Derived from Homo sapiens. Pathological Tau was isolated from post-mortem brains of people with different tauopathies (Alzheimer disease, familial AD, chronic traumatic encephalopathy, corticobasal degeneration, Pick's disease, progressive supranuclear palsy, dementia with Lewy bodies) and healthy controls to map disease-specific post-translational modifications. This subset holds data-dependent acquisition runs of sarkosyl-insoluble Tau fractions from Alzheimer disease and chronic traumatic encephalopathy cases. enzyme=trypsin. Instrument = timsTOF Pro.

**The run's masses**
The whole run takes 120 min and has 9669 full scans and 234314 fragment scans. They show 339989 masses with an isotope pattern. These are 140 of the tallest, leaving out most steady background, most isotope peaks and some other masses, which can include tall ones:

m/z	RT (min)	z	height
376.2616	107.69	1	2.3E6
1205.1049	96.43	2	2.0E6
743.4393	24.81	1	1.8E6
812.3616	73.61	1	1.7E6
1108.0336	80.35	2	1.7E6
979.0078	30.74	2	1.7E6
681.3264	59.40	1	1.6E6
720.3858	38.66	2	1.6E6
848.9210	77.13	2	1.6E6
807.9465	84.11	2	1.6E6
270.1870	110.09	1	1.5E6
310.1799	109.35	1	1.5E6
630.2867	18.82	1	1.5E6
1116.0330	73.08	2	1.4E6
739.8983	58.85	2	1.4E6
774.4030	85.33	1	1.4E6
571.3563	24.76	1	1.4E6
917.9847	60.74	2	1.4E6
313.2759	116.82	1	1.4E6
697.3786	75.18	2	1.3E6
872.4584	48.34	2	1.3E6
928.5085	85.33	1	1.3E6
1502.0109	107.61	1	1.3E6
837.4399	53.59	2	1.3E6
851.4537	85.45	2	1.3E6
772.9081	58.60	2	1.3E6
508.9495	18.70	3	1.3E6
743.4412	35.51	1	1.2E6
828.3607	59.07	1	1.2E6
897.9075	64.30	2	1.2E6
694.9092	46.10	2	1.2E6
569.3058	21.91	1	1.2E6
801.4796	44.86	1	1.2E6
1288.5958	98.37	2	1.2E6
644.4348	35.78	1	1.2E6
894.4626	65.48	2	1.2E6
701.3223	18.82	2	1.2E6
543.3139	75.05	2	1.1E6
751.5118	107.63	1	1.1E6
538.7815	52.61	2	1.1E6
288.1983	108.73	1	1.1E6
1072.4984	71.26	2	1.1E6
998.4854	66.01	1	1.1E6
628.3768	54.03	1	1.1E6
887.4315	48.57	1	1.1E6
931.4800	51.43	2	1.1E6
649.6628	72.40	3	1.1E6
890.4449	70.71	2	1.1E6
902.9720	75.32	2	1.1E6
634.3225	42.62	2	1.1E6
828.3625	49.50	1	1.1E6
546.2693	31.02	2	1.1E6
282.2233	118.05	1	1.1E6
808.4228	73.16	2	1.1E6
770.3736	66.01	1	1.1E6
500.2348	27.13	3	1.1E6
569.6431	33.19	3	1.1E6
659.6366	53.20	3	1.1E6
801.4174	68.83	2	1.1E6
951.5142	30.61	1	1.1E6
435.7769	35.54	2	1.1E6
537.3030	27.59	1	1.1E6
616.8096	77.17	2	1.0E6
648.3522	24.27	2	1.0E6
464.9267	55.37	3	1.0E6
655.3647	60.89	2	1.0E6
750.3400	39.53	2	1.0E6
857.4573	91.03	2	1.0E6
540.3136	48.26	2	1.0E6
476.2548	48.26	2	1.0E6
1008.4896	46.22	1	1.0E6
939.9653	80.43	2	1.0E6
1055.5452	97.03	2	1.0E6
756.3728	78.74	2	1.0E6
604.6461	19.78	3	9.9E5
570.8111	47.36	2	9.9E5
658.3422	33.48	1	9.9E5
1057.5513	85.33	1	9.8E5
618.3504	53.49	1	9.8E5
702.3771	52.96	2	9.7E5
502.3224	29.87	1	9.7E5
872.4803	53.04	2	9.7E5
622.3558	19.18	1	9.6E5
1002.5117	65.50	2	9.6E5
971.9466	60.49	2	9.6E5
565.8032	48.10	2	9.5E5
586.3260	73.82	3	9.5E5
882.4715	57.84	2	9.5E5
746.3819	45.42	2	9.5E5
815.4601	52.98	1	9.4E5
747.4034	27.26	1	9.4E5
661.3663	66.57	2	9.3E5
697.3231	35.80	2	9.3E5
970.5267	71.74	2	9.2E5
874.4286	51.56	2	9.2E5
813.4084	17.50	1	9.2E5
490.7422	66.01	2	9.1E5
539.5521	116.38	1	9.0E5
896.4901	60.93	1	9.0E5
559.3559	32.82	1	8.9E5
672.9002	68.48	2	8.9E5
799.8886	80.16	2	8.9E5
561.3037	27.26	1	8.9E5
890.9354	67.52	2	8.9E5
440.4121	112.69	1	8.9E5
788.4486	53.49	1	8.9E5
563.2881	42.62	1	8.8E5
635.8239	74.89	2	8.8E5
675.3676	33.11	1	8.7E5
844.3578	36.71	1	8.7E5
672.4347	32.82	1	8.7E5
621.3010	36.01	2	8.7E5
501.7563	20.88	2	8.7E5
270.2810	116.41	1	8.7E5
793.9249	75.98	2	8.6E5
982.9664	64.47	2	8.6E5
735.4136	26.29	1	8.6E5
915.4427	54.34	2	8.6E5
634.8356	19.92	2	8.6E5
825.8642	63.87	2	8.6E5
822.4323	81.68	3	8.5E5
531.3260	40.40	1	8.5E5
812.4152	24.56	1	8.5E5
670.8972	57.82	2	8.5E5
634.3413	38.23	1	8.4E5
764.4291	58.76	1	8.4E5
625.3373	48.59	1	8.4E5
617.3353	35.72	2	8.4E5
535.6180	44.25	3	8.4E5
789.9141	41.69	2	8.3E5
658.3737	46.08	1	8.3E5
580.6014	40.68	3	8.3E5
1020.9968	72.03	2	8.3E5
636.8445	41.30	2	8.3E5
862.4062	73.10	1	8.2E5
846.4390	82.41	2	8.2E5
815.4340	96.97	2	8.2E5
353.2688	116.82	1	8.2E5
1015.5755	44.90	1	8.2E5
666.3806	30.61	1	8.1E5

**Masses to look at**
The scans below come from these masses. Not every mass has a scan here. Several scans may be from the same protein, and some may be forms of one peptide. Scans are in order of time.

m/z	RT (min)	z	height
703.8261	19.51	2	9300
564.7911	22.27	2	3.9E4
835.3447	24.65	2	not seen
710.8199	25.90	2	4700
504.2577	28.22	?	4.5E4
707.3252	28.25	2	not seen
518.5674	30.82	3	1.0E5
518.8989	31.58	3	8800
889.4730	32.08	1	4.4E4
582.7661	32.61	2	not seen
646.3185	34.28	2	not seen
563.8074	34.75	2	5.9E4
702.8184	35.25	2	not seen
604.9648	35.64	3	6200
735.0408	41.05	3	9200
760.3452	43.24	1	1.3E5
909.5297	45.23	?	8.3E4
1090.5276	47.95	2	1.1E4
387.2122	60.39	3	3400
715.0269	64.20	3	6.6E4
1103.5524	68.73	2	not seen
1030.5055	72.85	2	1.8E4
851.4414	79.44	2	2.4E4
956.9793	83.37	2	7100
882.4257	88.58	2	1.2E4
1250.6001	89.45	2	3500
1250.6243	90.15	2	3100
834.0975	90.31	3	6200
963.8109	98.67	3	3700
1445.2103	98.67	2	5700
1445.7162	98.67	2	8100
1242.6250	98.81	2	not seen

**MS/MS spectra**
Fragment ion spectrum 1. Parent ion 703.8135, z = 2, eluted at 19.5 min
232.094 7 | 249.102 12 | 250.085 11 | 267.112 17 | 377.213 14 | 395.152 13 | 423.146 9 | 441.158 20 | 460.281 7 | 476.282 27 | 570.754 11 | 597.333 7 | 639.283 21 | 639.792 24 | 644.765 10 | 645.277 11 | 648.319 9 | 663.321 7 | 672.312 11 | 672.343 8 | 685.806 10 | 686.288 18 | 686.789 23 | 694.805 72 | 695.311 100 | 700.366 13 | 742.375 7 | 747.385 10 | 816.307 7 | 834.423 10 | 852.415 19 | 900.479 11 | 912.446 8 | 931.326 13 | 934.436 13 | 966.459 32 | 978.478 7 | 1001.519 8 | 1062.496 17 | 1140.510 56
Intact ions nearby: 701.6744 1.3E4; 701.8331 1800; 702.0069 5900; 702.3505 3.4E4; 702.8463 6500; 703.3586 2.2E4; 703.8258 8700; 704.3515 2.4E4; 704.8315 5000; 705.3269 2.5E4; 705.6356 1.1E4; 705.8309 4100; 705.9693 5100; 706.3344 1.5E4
Best hit: EHC[Propionamide]NFNDVTTR
Certainty: secure, 99%
Alternative assignments: none
From: CD59 glycoprotein (CD59, P13987)
Peak labels: 695.311 is precursor-H2O(2+) iso1, 694.805 is precursor-H2O(2+), 1140.510 is y9, 966.459 is y8, 476.282 is y4, 639.283 is y10(2+), 441.158 is b3, 852.415 is y7, 267.112 is b2, 377.213 is y3, 931.326 is b7, 249.102 is b2-H2O, 570.754 is y9(2+), 834.423 is y7-H2O, 423.146 is b3-H2O, 816.307 is b6

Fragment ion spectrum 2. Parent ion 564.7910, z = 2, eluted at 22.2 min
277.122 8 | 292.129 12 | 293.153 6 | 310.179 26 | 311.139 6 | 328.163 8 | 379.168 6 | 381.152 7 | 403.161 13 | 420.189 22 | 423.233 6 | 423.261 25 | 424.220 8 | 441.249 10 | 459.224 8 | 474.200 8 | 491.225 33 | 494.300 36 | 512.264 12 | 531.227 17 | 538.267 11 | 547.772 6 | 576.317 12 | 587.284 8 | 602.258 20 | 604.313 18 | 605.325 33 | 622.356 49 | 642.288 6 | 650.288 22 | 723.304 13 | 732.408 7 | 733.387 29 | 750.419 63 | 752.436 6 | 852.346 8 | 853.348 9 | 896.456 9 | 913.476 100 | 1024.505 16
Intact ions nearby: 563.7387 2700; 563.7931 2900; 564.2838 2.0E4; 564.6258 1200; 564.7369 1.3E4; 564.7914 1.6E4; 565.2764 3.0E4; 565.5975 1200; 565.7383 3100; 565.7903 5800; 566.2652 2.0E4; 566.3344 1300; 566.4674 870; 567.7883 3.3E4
Best hit: SQYQQAIYK
Certainty: secure, 99%
Alternative assignments: none
From: Protein arginine N-methyltransferase 5 (PRMT5, O14744)
Peak labels: 913.476 is y7, 750.419 is y6, 622.356 is y5, 494.300 is y4, 605.325 is y5-NH3, 491.225 is YQQA internal, 733.387 is y6-NH3, 310.179 is y2, 423.261 is y3, 420.189 is QYQ internal, 1024.505 is y8-NH3, 292.129 is QY internal, 441.249 is QQAI internal, 896.456 is y7-NH3, 328.163 is QQA internal, 379.168 is b3, 293.153 is y2-NH3

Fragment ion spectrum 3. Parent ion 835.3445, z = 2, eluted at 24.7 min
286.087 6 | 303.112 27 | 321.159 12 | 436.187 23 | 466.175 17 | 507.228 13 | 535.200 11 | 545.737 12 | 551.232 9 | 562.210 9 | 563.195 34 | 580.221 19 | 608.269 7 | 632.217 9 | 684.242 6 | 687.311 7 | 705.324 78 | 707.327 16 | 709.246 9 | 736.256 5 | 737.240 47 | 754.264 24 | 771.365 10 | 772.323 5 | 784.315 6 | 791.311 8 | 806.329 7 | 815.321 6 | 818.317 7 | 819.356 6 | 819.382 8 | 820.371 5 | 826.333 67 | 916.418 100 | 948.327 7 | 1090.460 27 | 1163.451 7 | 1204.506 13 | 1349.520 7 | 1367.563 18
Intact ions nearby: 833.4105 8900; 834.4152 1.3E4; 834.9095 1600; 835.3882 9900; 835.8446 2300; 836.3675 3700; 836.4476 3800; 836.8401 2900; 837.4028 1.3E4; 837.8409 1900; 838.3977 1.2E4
Best hit: QC[Propionamide]YNC[Propionamide]PNPTADC[Propionamide]K
Certainty: secure, 99%
Alternative assignments: none
From: CD59 glycoprotein (CD59, P13987)
Peak labels: 916.418 is y8, 705.324 is y6, 826.333 is precursor-H2O(2+), 737.240 is b5-NH3, 563.195 is b4-NH3, 1090.460 is y9, 303.112 is b2, 754.264 is b5, 436.187 is y3, 580.221 is b4, 1367.563 is y11, 466.175 is b3, 507.228 is y4, 1204.506 is y10, 545.737 is y9(2+), 321.159 is y2, 562.210 is b4-H2O, 1349.520 is b11, 608.269 is y5, 1163.451 is b9, 687.311 is y6-H2O, 948.327 is b7-NH3, 819.356 is y7, 286.087 is b2-NH3, 736.256 is b5-H2O

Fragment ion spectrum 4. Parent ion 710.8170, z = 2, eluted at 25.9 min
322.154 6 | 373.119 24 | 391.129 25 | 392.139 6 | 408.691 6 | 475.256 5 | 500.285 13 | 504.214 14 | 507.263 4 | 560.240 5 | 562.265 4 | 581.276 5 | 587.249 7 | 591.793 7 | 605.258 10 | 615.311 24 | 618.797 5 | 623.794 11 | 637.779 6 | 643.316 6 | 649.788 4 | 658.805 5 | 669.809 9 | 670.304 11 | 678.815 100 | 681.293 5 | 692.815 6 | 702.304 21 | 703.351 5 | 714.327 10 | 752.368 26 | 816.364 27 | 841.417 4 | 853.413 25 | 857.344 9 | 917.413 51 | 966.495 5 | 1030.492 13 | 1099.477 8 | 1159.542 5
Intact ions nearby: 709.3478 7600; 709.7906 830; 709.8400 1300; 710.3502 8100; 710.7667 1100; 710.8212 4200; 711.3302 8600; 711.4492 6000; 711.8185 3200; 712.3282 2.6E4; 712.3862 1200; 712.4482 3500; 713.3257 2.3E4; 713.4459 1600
Best hit: C[Propionamide]SELTHDLEM[Oxidation]R
Certainty: secure, 99%
Alternative assignments: none
From: Coiled-coil domain-containing 92B (CCDC92B, A0A8I5KY20)
Peak labels: 678.815 is precursor-CH4SO(2+), 917.413 is y7, 816.364 is y6, 752.368 is y6-CH4SO, 391.129 is b3, 853.413 is y7-CH4SO, 373.119 is b3-H2O, 615.311 is y5-CH4SO, 702.304 is precursor-NH3(2+), 504.214 is b4, 500.285 is y4-CH4SO, 1030.492 is y8, 623.794 is y10(2+), 605.258 is b5, 857.344 is b7, 1099.477 is b9, 591.793 is y10-CH4SO(2+), 587.249 is b5-H2O, 322.154 is y2, 408.691 is y6(2+), 966.495 is y8-CH4SO, 1159.542 is y9

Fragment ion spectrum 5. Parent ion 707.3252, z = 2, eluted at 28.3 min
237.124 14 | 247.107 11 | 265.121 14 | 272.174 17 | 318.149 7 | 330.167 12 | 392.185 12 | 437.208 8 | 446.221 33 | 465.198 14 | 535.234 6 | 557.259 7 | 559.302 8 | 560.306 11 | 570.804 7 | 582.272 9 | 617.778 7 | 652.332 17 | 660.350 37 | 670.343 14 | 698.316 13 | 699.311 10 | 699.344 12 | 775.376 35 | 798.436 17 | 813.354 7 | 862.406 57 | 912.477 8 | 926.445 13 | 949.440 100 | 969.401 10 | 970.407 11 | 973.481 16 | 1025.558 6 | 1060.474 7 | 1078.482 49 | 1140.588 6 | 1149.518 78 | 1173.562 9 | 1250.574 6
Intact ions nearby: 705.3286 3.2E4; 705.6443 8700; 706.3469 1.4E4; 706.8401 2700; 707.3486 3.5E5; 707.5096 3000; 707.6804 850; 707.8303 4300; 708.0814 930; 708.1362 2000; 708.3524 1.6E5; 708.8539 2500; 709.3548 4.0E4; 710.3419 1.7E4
Best hit: YTAESSDTLC[Propionamide]PR
Certainty: secure, 99%
Alternative assignments: none
From: Isoleucine--tRNA ligase, mitochondrial (IARS2, Q9NSE4)
Peak labels: 949.440 is y8, 1149.518 is y10, 862.406 is y7, 1078.482 is y9, 660.350 is y5, 775.376 is y6, 446.221 is y3, 272.174 is y2, 465.198 is b4, 265.121 is b2, 237.124 is a2, 698.316 is precursor-H2O(2+), 330.167 is DTL internal, 247.107 is b2-H2O, 559.302 is y4, 318.149 is b3-H2O, 1060.474 is y9-H2O, 1250.574 is y11

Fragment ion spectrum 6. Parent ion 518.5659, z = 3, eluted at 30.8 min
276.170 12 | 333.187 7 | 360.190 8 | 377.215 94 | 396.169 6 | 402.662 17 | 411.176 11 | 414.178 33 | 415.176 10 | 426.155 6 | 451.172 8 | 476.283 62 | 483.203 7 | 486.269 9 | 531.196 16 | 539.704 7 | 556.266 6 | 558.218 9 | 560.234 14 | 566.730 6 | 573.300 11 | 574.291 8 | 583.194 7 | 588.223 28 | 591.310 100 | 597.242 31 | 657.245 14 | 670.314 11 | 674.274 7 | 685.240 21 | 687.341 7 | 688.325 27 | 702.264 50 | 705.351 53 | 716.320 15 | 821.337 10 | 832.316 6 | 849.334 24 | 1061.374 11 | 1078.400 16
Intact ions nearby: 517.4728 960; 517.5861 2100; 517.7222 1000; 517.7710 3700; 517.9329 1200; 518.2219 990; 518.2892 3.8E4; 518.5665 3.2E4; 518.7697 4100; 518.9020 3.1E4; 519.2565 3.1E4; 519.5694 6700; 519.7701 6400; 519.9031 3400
Compared with scan 1, the neutral mass is about 147.06 Da heavier. Shared peaks include scan 1's y3 and y4. Moved by the same mass: scan 1's b2 to 414.178 (b3 here), b3 to 588.223 (b4 here), b7 to 1078.400 (b8 here).
Best hit: FEHC[Propionamide]NFNDVTTR
Certainty: secure, 99%
Alternative assignments: none
From: CD59 glycoprotein (CD59, P13987)
Peak labels: 591.310 is y5, 377.215 is y3, 476.283 is y4, 705.351 is y6, 702.264 is b5, 414.178 is b3, 588.223 is b4, 688.325 is y6-NH3, 849.334 is b6, 685.240 is b5-NH3, 1078.400 is b8, 531.196 is b8-NH3(2+), 276.170 is y2, 1061.374 is b8-NH3, 573.300 is y5-H2O, 821.337 is a6, 360.190 is y3-NH3, 574.291 is y5-NH3, 687.341 is y6-H2O, 674.274 is a5, 539.704 is b8(2+), 426.155 is HC[Propionamide]N internal, 396.169 is b3-H2O, 832.316 is b6-NH3

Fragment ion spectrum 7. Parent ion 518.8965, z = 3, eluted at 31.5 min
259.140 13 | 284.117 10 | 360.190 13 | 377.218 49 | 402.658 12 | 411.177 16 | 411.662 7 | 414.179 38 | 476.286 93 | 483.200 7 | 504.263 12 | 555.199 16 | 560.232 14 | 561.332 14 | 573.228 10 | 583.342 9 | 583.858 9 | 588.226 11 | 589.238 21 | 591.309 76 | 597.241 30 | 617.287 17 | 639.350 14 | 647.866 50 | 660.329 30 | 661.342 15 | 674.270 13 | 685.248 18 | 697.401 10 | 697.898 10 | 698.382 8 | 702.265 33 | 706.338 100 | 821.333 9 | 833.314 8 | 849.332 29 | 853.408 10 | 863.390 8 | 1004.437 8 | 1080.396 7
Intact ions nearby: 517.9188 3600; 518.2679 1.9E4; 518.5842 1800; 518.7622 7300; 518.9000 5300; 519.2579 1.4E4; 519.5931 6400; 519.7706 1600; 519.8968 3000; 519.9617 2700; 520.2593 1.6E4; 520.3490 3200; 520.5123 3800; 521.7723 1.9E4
Against scan 6, the neutral mass is about 0.99 Da heavier. Recurring here: that scan's b3, b4, b5, b6, y3, y4 and y5. Moved by the same mass: scan 6's y6 to 706.338.
Best hit: FEHC[Propionamide]NFN[Deamidated]DVTTR
Certainty: secure, 99%
Alternative assignments: none
From: CD59 glycoprotein (CD59, P13987)
Peak labels: 706.338 is y6, 476.286 is y4, 591.309 is y5, 377.218 is y3, 414.179 is b3, 702.265 is b5, 849.332 is b6, 685.248 is b5-NH3, 555.199 is EHC[Propionamide]N internal, 560.232 is a4, 259.140 is y2-NH3, 360.190 is y3-NH3, 674.270 is a5, 588.226 is b4, 853.408 is y7, 573.228 is HC[Propionamide]NF internal

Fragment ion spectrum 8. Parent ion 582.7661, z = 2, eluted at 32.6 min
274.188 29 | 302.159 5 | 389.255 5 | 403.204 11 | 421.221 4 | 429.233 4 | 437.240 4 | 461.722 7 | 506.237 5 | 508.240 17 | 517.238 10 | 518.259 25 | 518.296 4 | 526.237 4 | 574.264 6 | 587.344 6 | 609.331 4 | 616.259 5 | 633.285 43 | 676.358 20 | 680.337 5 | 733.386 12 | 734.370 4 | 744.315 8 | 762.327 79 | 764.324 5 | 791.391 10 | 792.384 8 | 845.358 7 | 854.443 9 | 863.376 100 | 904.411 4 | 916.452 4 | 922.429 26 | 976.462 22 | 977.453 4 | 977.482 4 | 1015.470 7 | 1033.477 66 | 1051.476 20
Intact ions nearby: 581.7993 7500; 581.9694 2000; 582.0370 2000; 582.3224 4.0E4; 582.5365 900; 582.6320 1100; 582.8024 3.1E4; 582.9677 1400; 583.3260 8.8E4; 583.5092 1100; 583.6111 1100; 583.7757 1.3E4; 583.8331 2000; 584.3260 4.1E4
Best hit: MGLTEDEDVR
Certainty: secure, 99%
Alternative assignments: none
From: 1-phosphatidylinositol 4,5-bisphosphate phosphodiesterase delta-3 (PLCD3, Q8N3E9)
Peak labels: 863.376 is y7, 762.327 is y6, 1033.477 is y9, 633.285 is y5, 274.188 is y2, 518.259 is y4, 976.462 is y8, 508.240 is y9-H2O(2+), 403.204 is b4, 517.238 is y9(2+), 744.315 is y6-H2O, 1015.470 is y9-H2O, 845.358 is y7-H2O, 616.259 is y5-NH3, 302.159 is b3

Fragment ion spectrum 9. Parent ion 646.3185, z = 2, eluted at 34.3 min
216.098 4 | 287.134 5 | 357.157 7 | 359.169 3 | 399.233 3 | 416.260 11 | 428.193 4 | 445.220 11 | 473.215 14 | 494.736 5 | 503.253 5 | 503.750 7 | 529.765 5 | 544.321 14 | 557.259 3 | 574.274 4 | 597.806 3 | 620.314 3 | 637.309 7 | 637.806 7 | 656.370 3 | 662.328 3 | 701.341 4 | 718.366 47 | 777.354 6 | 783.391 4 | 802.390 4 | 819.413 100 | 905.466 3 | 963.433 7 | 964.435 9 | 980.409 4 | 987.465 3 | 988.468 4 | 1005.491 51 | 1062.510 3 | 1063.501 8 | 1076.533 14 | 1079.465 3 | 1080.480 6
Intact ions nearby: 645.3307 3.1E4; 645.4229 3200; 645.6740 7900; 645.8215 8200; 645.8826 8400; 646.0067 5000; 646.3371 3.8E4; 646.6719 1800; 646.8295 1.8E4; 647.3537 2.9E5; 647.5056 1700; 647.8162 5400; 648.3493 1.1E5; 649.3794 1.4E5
Best hit: SGAAWTC[Propionamide]QQLR
Certainty: secure, 99%
Alternative assignments: none
From: Large ribosomal subunit protein uL29m (MRPL47, Q9HD33)
Peak labels: 819.413 is y6, 1005.491 is y7, 718.366 is y5, 1076.533 is y8, 473.215 is b5, 544.321 is y4, 416.260 is y3, 445.220 is a5, 637.806 is precursor-NH3(2+), 637.309 is precursor-H2O(2+), 494.736 is y7-NH3(2+), 287.134 is b4, 529.765 is y8-H2O(2+), 503.253 is y7(2+), 802.390 is y6-NH3, 988.468 is y7-NH3, 216.098 is b3, 701.341 is y5-NH3, 399.233 is y3-NH3, 359.169 is AWT internal

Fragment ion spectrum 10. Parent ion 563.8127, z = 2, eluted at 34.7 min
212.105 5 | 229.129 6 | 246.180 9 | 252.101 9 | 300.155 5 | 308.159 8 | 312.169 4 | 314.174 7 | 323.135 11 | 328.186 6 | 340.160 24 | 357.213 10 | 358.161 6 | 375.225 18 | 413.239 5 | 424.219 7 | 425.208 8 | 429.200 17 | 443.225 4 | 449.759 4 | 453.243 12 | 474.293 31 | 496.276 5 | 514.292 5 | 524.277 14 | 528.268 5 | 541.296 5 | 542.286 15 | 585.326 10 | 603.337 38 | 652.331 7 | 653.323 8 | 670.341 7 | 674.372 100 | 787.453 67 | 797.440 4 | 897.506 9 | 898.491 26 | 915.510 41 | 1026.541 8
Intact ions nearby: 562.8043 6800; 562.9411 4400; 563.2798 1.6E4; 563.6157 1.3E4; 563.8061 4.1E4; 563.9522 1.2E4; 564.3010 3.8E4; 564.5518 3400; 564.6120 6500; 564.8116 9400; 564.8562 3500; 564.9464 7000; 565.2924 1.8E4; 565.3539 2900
Best hit: not identified

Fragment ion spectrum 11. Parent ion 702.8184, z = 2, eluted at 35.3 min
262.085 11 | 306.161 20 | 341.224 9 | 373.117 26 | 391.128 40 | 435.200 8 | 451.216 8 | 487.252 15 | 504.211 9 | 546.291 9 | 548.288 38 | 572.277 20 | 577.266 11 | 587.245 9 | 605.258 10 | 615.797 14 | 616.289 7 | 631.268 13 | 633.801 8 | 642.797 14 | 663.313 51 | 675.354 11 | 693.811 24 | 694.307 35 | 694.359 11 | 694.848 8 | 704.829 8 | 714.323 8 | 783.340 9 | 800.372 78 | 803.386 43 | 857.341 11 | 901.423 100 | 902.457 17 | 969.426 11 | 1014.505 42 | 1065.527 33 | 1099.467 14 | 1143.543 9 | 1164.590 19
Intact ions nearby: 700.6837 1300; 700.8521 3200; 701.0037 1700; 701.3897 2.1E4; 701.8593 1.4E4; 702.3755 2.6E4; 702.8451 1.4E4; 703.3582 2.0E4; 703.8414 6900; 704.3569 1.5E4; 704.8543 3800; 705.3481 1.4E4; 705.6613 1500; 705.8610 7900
Relative to scan 4, the neutral mass is about 16.00 Da lighter. Recurring here: scan 4's b3, b4, b5, b7 and b9. Shifted by that mass: that scan's y2 to 306.161, y6 to 800.372, y7 to 901.423, y8 to 1014.505, y9 to 1143.543.
Best hit: C[Propionamide]SELTHDLEMR
Certainty: secure, 99%
Alternative assignments: none
From: Coiled-coil domain-containing 92B (CCDC92B, A0A8I5KY20)
Peak labels: 901.423 is y7, 800.372 is y6, 663.313 is y5, 1014.505 is y8, 391.128 is b3, 548.288 is y4, 694.307 is precursor-NH3(2+), 373.117 is b3-H2O, 693.811 is precursor-H2O(2+), 572.277 is y9(2+), 306.161 is y2, 1099.467 is b9, 615.797 is y10(2+), 577.266 is a5, 262.085 is b2, 857.341 is b7, 605.258 is b5, 1143.543 is y9, 504.211 is b4, 783.340 is y6-NH3, 587.245 is b5-H2O, 451.216 is y7(2+), 435.200 is y3

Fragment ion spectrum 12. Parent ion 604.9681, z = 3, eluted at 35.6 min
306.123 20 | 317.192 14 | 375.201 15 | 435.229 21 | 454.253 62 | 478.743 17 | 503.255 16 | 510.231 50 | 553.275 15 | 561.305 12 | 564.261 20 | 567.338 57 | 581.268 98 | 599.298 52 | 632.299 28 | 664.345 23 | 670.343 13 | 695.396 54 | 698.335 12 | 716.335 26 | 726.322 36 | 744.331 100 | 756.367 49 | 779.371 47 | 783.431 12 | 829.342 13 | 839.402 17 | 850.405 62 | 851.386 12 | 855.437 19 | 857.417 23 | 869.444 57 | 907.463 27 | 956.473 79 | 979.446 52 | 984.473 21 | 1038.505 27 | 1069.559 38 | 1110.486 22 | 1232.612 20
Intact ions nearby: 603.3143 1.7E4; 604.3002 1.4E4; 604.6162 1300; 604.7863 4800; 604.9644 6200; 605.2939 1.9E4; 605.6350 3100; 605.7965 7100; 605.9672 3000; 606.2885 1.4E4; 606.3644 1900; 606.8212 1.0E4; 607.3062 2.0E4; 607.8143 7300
Best hit: HTEAAAYLSC[Propionamide]QLHAAR
Certainty: secure, 99%
Alternative assignments: none
From: Coiled-coil domain-containing 92B (CCDC92B, A0A8I5KY20)
Peak labels: 744.331 is b7, 581.268 is b6, 956.473 is y8, 454.253 is y4, 567.338 is y5, 869.444 is y7, 695.396 is y6, 510.231 is b5, 779.371 is y14-NH3(2+), 1069.559 is y9, 726.322 is b7-H2O, 716.335 is a7, 857.417 is b8, 435.229 is y7(2+), 1232.612 is y10, 839.402 is b8-H2O, 478.743 is y8(2+), 553.275 is a6, 317.192 is y3
Another precursor seems to contribute: VMEAFEQAER, 2+, precursor 605.29. Ions: 375.201 is y3, 503.255 is y4, 632.299 is y5, 850.405 is y7, 979.446 is y8, 1110.486 is y9

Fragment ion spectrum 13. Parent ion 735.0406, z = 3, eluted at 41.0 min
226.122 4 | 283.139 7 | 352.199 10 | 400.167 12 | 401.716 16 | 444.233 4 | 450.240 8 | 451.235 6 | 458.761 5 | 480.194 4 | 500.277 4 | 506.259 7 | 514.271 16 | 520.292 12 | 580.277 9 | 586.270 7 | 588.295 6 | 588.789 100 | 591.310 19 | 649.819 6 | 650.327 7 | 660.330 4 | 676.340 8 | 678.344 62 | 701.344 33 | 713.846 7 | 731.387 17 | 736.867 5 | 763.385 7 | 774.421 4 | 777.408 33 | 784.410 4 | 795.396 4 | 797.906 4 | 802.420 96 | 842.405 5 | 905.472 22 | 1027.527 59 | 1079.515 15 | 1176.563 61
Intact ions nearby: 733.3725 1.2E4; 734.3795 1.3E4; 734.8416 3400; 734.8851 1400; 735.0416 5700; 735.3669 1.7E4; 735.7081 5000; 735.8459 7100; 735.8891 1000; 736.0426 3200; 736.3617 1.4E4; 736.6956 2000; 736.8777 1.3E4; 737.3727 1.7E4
Best hit: TLHPAPNAPQPC[Propionamide]QVSSLSER
Certainty: secure, 99%
Alternative assignments: none
From: 1-phosphatidylinositol 4,5-bisphosphate phosphodiesterase delta-3 (PLCD3, Q8N3E9)
Peak labels: 588.789 is y10(2+), 802.420 is b8, 678.344 is y6, 1176.563 is y10, 1027.527 is b10, 701.344 is y12(2+), 777.408 is y7, 905.472 is y8, 591.310 is y5, 731.387 is b7, 401.716 is b8(2+), 514.271 is b10(2+), 1079.515 is y9, 400.167 is QPC[Propionamide] internal, 520.292 is b5, 352.199 is b3, 580.277 is y10-NH3(2+), 450.240 is b9(2+), 713.846 is b13(2+), 283.139 is APN internal, 586.270 is PC[Propionamide]QVS internal, 763.385 is b14(2+), 649.819 is b12(2+), 842.405 is y15(2+), 736.867 is y13(2+), 660.330 is y6-H2O, 784.410 is b8-H2O, 797.906 is b15-H2O(2+), 774.421 is a8, 444.233 is y8-H2O(2+)

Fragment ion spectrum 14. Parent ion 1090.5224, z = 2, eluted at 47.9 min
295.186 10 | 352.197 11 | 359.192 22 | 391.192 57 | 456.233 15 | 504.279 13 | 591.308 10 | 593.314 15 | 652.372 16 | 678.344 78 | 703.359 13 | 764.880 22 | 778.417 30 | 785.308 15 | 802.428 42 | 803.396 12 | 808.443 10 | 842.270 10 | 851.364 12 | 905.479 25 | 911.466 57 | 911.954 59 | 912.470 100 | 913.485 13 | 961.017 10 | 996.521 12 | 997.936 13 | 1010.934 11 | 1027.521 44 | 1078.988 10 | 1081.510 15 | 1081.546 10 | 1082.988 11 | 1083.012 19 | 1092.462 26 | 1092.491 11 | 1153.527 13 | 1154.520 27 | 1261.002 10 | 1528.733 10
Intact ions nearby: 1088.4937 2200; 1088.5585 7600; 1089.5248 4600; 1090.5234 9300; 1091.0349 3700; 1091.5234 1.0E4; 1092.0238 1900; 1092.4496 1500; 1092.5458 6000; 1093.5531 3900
Best hit: TLHPAPNAPQPC[Trioxidation]QVSSLSER
Certainty: uncertain, 40%
Alternative assignments: none of these, uncertain, 60%
From: 1-phosphatidylinositol 4,5-bisphosphate phosphodiesterase delta-3 (PLCD3, Q8N3E9), if the peptide is right
Peak labels: 678.344 is y6, 391.192 is y3, 1027.521 is b10, 802.428 is b8, 905.479 is y8, 1081.510 is precursor-H2O(2+), 504.279 is y4, 1153.527 is y10, 352.197 is b3, 591.308 is y5

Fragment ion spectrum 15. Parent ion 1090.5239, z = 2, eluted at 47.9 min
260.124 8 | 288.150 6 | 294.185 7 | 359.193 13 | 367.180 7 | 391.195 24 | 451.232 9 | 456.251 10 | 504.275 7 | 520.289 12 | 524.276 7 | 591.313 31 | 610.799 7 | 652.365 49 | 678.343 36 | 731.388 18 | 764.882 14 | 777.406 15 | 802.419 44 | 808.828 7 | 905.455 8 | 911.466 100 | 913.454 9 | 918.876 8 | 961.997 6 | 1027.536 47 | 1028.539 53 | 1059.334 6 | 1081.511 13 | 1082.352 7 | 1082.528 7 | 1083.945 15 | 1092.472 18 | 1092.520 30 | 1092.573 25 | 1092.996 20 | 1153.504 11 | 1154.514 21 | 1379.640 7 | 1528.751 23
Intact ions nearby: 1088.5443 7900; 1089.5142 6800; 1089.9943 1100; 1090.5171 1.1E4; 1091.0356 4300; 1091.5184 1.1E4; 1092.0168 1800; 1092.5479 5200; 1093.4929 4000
Compared with scan 13, this peptide measures about 23.07 Da lighter. Shared peaks include that scan's b5, b7, b8, b10, y5, y6, y7 and y8. Shifted by that mass: scan 13's y10 to 1153.504.
Best hit: TLHPAPNAPQPC[Trioxidation]QVSSLSER
Certainty: probable, 85%
Alternative assignments: none of these, outside chance, 15%
From: 1-phosphatidylinositol 4,5-bisphosphate phosphodiesterase delta-3 (PLCD3, Q8N3E9)
Peak labels: 1028.539 is b10 iso1, 1027.536 is b10, 802.419 is b8, 678.343 is y6, 591.313 is y5, 391.195 is y3, 731.388 is b7, 777.406 is y7, 1081.511 is precursor-H2O(2+), 520.289 is b5, 1153.504 is y10, 451.232 is PAPNA internal, 905.455 is y8, 504.275 is y4

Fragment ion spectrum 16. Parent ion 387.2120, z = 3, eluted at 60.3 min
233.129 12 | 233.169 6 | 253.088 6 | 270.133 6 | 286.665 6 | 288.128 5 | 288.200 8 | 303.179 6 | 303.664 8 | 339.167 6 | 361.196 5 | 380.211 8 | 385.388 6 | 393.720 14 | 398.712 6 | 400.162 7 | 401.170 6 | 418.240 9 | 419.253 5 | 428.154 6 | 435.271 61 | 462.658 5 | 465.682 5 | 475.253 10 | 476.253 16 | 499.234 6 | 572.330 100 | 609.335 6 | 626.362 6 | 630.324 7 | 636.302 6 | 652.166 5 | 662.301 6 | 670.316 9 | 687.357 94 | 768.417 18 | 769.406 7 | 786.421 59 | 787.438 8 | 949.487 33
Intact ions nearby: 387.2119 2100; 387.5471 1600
Best hit: LPYVDHFLR
Certainty: secure, 99%
Alternative assignments: none
From: Large ribosomal subunit protein uL29m (MRPL47, Q9HD33)
Peak labels: 572.330 is y4, 687.357 is y5, 435.271 is y3, 786.421 is y6, 949.487 is y7, 768.417 is y6-H2O, 393.720 is y6(2+), 475.253 is y7(2+), 418.240 is y3-NH3, 288.200 is y2, 769.406 is y6-NH3, 400.162 is DHF internal, 286.665 is y4(2+)

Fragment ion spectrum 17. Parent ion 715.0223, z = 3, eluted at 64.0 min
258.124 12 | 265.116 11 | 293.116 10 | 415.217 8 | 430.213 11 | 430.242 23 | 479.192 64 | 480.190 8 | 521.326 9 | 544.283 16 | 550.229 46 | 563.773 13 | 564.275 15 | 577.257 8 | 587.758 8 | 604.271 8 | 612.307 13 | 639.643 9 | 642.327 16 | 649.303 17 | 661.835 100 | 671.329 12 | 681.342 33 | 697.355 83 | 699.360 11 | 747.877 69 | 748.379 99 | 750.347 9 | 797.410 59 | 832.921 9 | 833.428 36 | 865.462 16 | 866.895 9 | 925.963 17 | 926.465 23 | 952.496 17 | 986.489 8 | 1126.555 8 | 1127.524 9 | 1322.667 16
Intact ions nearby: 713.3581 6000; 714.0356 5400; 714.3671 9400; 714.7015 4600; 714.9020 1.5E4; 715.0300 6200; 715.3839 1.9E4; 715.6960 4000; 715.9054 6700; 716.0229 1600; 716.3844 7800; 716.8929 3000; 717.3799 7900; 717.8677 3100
Best hit: YEWAVTAPVC[Propionamide]SAIHNPTGR
Certainty: secure, 99%
Alternative assignments: none
From: Protein arginine N-methyltransferase 5 (PRMT5, O14744)
Peak labels: 661.835 is y12(2+), 748.379 is y14(2+) iso1, 697.355 is y13(2+), 747.877 is y14(2+), 479.192 is b3, 797.410 is y15(2+), 550.229 is b4, 681.342 is y6, 926.465 is y17(2+) iso1, 430.242 is y4, 925.963 is y17(2+), 649.303 is b5, 952.496 is y9, 1322.667 is y12, 642.327 is PVC[Propionamide]SAI internal, 544.283 is y5, 865.462 is y8, 564.275 is y10(2+) iso1, 563.773 is y10(2+), 258.124 is WA internal, 265.116 is a2, 293.116 is b2, 832.921 is y16(2+), 750.347 is b6

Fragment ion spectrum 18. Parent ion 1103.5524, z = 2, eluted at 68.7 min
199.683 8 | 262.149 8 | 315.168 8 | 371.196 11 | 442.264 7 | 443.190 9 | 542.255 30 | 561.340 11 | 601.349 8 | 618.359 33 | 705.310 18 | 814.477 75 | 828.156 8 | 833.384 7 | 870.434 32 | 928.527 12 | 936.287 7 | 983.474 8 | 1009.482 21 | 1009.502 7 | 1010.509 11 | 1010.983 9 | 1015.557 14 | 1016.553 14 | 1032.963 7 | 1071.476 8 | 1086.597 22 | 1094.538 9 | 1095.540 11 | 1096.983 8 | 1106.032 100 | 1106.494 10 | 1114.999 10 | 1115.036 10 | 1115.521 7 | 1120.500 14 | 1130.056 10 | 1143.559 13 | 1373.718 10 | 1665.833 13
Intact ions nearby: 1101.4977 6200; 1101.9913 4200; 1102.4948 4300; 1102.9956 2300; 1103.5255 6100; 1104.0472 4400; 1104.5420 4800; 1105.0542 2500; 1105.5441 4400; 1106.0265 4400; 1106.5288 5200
Best hit: AQDAGVYQC[Propionamide]LASNPVGTVVSR
Certainty: secure, 99%
Alternative assignments: none
From: Contactin-2 (CNTN2, Q02246)
Peak labels: 814.477 is y8, 618.359 is y6, 542.255 is b6, 1086.597 is y11, 705.310 is b7, 1016.553 is y10 iso1, 1015.557 is y10, 1120.500 is b10, 928.527 is y9, 561.340 is y5, 1373.718 is y13, 1094.538 is precursor-H2O(2+), 443.190 is b5, 262.149 is y2, 833.384 is b8

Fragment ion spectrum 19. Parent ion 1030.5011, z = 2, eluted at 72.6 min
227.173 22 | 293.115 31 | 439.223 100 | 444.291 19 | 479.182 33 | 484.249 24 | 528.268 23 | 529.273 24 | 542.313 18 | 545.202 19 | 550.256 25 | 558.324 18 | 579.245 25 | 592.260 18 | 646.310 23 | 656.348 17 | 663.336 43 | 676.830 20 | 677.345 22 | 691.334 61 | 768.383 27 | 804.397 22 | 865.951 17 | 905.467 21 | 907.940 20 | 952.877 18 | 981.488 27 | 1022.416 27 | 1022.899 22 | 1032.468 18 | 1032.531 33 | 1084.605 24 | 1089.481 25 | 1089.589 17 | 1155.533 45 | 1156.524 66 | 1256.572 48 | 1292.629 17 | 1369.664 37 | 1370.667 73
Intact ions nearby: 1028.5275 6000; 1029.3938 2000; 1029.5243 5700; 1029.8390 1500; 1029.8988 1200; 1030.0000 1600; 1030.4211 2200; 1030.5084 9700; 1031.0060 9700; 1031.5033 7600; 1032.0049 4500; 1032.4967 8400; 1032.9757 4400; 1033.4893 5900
Best hit: VEDAYILTC[Propionamide]NVSLEYEK
Certainty: probable, 90%
Alternative assignments: none
From: T-complex protein 1 subunit zeta (CCT6A, P40227)
Peak labels: 439.223 is y3, 691.334 is b6, 1256.572 is y10, 1155.533 is y9, 663.336 is y5-H2O, 1369.664 is y11, 479.182 is EDAY internal, 293.115 is EY internal, 768.383 is y6, 981.488 is y8, 550.256 is y4-H2O, 905.467 is b8, 676.830 is y11-NH3(2+), 907.940 is y15-NH3(2+), 1292.629 is b11

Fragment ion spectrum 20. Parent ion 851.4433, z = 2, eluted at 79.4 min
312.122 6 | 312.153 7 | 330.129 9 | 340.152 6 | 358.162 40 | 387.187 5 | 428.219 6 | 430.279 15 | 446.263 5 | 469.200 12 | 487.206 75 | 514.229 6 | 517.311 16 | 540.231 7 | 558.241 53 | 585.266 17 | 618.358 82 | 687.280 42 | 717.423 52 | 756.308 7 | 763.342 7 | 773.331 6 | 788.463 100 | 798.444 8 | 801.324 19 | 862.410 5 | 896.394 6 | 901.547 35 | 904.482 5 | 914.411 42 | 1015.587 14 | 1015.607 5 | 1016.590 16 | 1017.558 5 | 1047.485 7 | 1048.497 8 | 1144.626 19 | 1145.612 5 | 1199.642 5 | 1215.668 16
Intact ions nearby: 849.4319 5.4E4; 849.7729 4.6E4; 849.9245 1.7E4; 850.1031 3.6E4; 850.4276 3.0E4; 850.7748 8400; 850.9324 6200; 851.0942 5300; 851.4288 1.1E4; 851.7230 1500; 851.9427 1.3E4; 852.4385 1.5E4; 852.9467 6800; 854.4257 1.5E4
Best hit: DITVILNAVNAEC[Propionamide]QK
Certainty: uncertain, 60%
Alternative assignments: EKESPAELAERC[Propionamide]LR, outside chance, 5%; none of these, outside chance, 35%
The fragments do not clearly separate these candidates.
From: ATP-dependent DNA helicase DDX31 (DDX31, Q9H8H2), if the peptide is right
Peak labels for the first candidate: 1048.497 is y9 iso1, 763.342 is y6, 312.153 is b3-H2O, 1047.485 is y9, 862.410 is y7

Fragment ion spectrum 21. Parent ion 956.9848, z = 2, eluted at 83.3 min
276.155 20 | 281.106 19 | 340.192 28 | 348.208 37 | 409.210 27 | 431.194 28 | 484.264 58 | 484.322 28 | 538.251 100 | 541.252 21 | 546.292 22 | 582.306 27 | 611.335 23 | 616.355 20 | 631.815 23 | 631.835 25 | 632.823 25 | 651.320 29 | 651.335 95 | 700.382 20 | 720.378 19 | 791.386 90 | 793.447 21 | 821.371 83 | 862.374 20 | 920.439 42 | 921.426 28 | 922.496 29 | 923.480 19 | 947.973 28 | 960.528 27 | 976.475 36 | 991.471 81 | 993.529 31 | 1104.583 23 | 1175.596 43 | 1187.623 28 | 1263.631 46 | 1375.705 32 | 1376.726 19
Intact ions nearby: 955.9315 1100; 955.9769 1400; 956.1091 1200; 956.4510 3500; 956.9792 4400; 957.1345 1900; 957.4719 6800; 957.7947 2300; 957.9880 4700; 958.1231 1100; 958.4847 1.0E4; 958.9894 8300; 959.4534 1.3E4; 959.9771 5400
Best hit: [Gln->pyro-Glu]-QISPELSALAVYC[Propionamide]HATR
Certainty: secure, 99%
Alternative assignments: none
From: 1-phosphatidylinositol 4,5-bisphosphate phosphodiesterase delta-3 (PLCD3, Q8N3E9)
Peak labels: 538.251 is b5, 651.335 is b6, 791.386 is b8-H2O, 821.371 is y6, 991.471 is y8, 484.264 is y4, 1175.596 is y10, 920.439 is y7, 1375.705 is y12, 993.529 is b10, 922.496 is b9, 947.973 is precursor-H2O(2+), 409.210 is b4, 611.335 is PELSAL internal, 631.815 is y11(2+), 1104.583 is y9

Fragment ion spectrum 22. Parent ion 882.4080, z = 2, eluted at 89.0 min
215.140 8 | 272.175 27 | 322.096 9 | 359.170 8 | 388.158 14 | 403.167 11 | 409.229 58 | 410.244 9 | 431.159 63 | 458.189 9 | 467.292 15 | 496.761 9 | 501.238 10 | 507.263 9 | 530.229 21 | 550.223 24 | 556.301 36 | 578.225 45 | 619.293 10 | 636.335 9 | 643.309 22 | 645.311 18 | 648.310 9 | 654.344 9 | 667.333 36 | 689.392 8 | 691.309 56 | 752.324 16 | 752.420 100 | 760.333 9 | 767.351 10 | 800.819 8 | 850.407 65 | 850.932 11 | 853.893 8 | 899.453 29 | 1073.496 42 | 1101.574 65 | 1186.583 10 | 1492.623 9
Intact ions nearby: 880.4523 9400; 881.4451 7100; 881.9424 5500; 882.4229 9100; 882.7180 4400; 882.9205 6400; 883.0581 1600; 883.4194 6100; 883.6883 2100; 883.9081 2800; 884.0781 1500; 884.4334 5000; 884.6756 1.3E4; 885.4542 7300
Best hit: [Gln->pyro-Glu]-QGFDFLC[Propionamide]M[Oxidation]PVFHPR
Certainty: secure, 99%
Alternative assignments: none
From: Protein arginine N-methyltransferase 5 (PRMT5, O14744)
Peak labels: 752.420 is y6, 850.407 is precursor-CH4SO(2+), 431.159 is b4, 409.229 is y3, 691.309 is b6, 578.225 is b5, 1073.496 is y8, 556.301 is y4, 667.333 is y10(2+), 899.453 is y7, 272.175 is y2, 1186.583 is y9, 1492.623 is b12

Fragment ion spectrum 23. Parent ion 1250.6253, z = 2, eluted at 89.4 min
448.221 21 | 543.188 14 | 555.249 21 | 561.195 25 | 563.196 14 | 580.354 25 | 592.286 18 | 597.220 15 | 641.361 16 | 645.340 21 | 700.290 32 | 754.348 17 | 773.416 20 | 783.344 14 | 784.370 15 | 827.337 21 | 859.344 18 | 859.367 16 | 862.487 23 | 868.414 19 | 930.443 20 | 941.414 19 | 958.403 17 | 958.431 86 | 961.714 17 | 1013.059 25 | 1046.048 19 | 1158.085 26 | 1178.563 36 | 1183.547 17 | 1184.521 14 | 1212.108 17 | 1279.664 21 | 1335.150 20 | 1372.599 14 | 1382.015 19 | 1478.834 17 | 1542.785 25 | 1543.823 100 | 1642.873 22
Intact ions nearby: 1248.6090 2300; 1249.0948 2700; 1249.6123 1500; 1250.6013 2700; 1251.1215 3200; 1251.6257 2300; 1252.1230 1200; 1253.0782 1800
Best hit: NAIDDGC[Propionamide]VVPGAGAVEVAM[Oxidation]AEALIK
Certainty: uncertain, 60%
Alternative assignments: none of these, uncertain, 40%
From: T-complex protein 1 subunit zeta (CCT6A, P40227), if the peptide is right
Peak labels: 958.431 is b9, 1158.085 is y23(2+), 862.487 is y8, 773.416 is y7-H2O, 930.443 is a9, 941.414 is b9-NH3, 1478.834 is y16-CH4SO, 1183.547 is b12, 859.367 is b8

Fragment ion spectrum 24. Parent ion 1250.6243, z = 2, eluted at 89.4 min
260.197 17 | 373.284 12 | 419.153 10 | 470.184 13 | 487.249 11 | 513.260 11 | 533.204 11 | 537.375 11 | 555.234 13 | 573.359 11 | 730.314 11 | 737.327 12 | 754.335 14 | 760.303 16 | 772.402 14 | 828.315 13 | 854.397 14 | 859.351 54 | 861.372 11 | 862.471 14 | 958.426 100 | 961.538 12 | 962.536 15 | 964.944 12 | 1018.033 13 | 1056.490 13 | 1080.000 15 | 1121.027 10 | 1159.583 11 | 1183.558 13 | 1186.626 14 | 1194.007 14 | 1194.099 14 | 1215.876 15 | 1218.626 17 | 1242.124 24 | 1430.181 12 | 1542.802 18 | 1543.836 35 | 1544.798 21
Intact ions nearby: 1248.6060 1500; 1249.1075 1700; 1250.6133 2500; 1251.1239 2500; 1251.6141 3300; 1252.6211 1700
Best hit: NAIDDGC[Propionamide]VVPGAGAVEVAM[Oxidation]AEALIK
Certainty: probable, 90%
Alternative assignments: none
From: T-complex protein 1 subunit zeta (CCT6A, P40227)
Peak labels: 958.426 is b9, 859.351 is b8, 1242.124 is precursor-NH3(2+), 1542.802 is y16, 1218.626 is precursor-CH4SO(2+), 260.197 is y2, 760.303 is b7, 862.471 is y8, 1183.558 is b12, 961.538 is y9, 373.284 is y3, 573.359 is y5

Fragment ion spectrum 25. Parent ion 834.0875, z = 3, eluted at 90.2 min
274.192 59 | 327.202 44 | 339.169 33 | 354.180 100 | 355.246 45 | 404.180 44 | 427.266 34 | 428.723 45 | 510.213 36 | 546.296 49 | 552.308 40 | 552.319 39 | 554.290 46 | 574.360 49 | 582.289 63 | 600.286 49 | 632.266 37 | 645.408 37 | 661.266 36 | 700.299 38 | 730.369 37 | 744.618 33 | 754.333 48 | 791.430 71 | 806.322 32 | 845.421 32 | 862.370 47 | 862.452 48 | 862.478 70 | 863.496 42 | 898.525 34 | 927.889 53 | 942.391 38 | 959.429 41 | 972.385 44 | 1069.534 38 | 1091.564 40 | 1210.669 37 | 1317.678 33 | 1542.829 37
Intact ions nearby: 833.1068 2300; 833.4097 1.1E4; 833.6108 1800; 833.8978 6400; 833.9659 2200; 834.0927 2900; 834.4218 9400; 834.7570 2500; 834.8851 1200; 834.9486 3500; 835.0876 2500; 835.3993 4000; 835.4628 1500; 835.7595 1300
Best hit: NAIDDGC[Propionamide]VVPGAGAVEVAM[Oxidation]AEALIK
Certainty: uncertain, 60%
Alternative assignments: none of these, uncertain, 40%
From: T-complex protein 1 subunit zeta (CCT6A, P40227), if the peptide is right
Peak labels: 791.430 is y7, 862.478 is y8, 1542.829 is y16

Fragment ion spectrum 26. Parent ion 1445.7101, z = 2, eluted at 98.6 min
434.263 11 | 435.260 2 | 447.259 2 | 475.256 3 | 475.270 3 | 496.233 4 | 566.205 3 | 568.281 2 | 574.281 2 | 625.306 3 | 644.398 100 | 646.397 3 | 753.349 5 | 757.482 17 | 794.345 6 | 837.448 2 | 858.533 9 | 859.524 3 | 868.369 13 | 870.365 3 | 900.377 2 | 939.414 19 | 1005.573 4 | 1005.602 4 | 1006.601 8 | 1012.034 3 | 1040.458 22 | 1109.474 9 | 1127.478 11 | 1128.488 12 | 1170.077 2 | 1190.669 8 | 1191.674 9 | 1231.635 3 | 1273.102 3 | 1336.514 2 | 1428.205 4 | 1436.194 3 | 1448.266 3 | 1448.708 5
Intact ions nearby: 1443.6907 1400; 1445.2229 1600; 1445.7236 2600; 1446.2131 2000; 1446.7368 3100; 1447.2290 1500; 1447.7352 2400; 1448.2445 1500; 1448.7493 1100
Best hit: FVVEDYDATSPN[Deamidated]DFVGQFTLPLSSLK
Certainty: uncertain, 60%
Alternative assignments: FVVEDYDATSPNDFVGQ[Deamidated]FTLPLSSLK, outside chance, 25%; FVVEDYDATSPNDFVGQFTLPLSSLK as its M+1 isotope, outside chance, 10%
From: 1-phosphatidylinositol 4,5-bisphosphate phosphodiesterase delta-3 (PLCD3, Q8N3E9)
Peak labels for the first candidate: 644.398 is y6, 1040.458 is b9, 939.414 is b8, 757.482 is y7, 868.369 is b7, 1128.488 is b10 iso1, 1127.478 is b10, 434.263 is y4, 1191.674 is y11 iso1, 1109.474 is b10-H2O, 858.533 is y8, 1190.669 is y11, 753.349 is b6, 1005.602 is y9, 1273.102 is y23(2+), 1012.034 is y19(2+), 475.256 is b4, 447.259 is a4

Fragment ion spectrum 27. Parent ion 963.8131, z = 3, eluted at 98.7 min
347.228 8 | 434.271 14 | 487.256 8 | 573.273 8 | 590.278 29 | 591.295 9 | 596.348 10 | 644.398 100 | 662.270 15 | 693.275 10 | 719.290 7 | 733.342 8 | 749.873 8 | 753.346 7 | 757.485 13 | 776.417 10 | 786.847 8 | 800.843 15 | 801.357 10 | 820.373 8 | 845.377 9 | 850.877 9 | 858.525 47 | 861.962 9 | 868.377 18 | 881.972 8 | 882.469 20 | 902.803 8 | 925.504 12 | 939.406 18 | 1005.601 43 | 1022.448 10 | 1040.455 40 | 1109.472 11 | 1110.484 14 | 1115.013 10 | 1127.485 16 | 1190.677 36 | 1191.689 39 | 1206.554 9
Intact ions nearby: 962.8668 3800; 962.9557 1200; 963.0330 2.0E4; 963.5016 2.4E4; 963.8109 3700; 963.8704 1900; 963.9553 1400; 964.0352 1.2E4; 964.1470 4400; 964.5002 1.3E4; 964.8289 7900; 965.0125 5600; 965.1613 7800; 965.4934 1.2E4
Best hit: FVVEDYDATSPNDFVGQFTLPLSSLK
Certainty: secure, 99%
Alternative assignments: none
From: 1-phosphatidylinositol 4,5-bisphosphate phosphodiesterase delta-3 (PLCD3, Q8N3E9)
Peak labels: 644.398 is y6, 858.525 is y8, 1005.601 is y9, 1040.455 is b9, 1191.689 is y11 iso1, 1190.677 is y11, 590.278 is b5, 939.406 is b8, 868.377 is b7, 1127.485 is b10, 1110.484 is b10-H2O iso1, 757.485 is y7, 925.504 is y17(2+), 1109.472 is b10-H2O, 776.417 is y14(2+), 1022.448 is b9-H2O, 1206.554 is b11-H2O, 347.228 is y3, 881.972 is y16(2+), 753.346 is b6

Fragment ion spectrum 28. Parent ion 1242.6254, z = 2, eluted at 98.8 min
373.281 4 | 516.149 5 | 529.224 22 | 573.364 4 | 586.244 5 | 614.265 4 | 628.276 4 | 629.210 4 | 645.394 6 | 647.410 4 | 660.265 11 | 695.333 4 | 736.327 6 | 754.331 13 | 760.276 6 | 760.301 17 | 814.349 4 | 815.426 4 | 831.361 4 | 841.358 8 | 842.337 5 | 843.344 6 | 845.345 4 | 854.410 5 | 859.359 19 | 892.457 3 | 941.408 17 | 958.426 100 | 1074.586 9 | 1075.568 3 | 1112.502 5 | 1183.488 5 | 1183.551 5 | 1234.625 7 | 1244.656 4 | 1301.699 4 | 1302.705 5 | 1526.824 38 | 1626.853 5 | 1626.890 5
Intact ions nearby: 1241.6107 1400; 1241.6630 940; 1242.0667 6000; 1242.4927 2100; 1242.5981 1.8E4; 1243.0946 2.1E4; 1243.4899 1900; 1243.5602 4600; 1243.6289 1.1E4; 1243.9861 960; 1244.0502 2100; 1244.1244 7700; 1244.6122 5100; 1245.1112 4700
Against scan 24, the neutral mass is about 16.00 Da lighter. Recurring here: scan 24's b7, b8, b9, b12, y3 and y5. Moved by the same mass: that scan's y16 to 1526.824.
Best hit: NAIDDGC[Propionamide]VVPGAGAVEVAMAEALIK
Certainty: probable, 90%
Alternative assignments: none
From: T-complex protein 1 subunit zeta (CCT6A, P40227)
Peak labels: 958.426 is b9, 1526.824 is y16, 529.224 is b5, 859.359 is b8, 760.301 is b7, 941.408 is b9-NH3, 1074.586 is y10, 841.358 is b8-H2O, 1183.551 is b12, 586.244 is b6, 842.337 is b8-NH3, 1302.705 is y13 iso1, 1112.502 is b11, 831.361 is a8, 373.281 is y3, 1301.699 is y13, 573.364 is y5

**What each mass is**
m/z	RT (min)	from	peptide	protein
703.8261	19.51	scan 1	EHC[Propionamide]NFNDVTTR	CD59
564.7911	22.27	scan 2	SQYQQAIYK	PRMT5
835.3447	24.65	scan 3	QC[Propionamide]YNC[Propionamide]PNPTADC[Propionamide]K	CD59
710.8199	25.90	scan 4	C[Propionamide]SELTHDLEM[Oxidation]R	CCDC92B
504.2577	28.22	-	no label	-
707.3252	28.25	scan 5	YTAESSDTLC[Propionamide]PR	IARS2
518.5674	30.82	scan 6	FEHC[Propionamide]NFNDVTTR	CD59
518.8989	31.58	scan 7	FEHC[Propionamide]NFN[Deamidated]DVTTR	CD59
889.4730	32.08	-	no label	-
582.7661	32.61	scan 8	MGLTEDEDVR	PLCD3
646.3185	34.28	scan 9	SGAAWTC[Propionamide]QQLR	MRPL47
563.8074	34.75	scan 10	no label	-
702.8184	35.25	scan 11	C[Propionamide]SELTHDLEMR	CCDC92B
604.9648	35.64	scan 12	HTEAAAYLSC[Propionamide]QLHAAR	CCDC92B
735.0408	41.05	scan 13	TLHPAPNAPQPC[Propionamide]QVSSLSER	PLCD3
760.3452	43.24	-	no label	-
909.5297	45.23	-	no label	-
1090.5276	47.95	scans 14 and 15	TLHPAPNAPQPC[Trioxidation]QVSSLSER	PLCD3
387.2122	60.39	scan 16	LPYVDHFLR	MRPL47
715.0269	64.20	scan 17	YEWAVTAPVC[Propionamide]SAIHNPTGR	PRMT5
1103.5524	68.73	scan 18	AQDAGVYQC[Propionamide]LASNPVGTVVSR	CNTN2
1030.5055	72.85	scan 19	VEDAYILTC[Propionamide]NVSLEYEK	CCT6A
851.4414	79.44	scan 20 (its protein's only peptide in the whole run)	DITVILNAVNAEC[Propionamide]QK (uncertain)	DDX31, if the peptide is right (rests on one peptide)
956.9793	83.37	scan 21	[Gln->pyro-Glu]-QISPELSALAVYC[Propionamide]HATR	PLCD3
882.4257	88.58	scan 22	[Gln->pyro-Glu]-QGFDFLC[Propionamide]M[Oxidation]PVFHPR	PRMT5
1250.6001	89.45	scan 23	NAIDDGC[Propionamide]VVPGAGAVEVAM[Oxidation]AEALIK (uncertain)	CCT6A, if the peptide is right
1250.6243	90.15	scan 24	NAIDDGC[Propionamide]VVPGAGAVEVAM[Oxidation]AEALIK	CCT6A
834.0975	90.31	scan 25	NAIDDGC[Propionamide]VVPGAGAVEVAM[Oxidation]AEALIK (uncertain)	CCT6A, if the peptide is right
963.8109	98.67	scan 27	FVVEDYDATSPNDFVGQFTLPLSSLK	PLCD3
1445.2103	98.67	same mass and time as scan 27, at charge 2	FVVEDYDATSPNDFVGQFTLPLSSLK	PLCD3
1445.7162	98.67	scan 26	FVVEDYDATSPN[Deamidated]DFVGQFTLPLSSLK (modification uncertain)	PLCD3
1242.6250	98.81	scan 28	NAIDDGC[Propionamide]VVPGAGAVEVAMAEALIK	CCT6A

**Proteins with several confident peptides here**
- Scans 1, 3, 6 and 7: 3 peptides of CD59 glycoprotein (CD59, P13987). These scans cover residues 27-39 and 67-78 of its 128 residues.
- Scans 2, 17 and 22: 3 peptides of Protein arginine N-methyltransferase 5 (PRMT5, O14744). These scans cover residues 36-49, 335-343 and 613-631 of its 637 residues.
- Scans 4, 11 and 12: 2 peptides of Coiled-coil domain-containing 92B (CCDC92B, A0A8I5KY20). These scans cover residues 42-52 and 133-148 of its 255 residues.
- Scans 8, 13, 15, 21, 26 and 27: 4 peptides of 1-phosphatidylinositol 4,5-bisphosphate phosphodiesterase delta-3 (PLCD3, Q8N3E9). These scans cover residues 54-63, 523-539, 542-561 and 734-759 of its 789 residues. Scan 14 may belong here too.
- Scans 9 and 16: 2 peptides of Large ribosomal subunit protein uL29m (MRPL47, Q9HD33). These scans cover residues 81-91 and 202-210 of its 250 residues.
- Scans 19, 24 and 28: 2 peptides of T-complex protein 1 subunit zeta (CCT6A, P40227). These scans cover residues 225-241 and 400-424 of its 531 residues. Scans 23 and 25 may belong here too.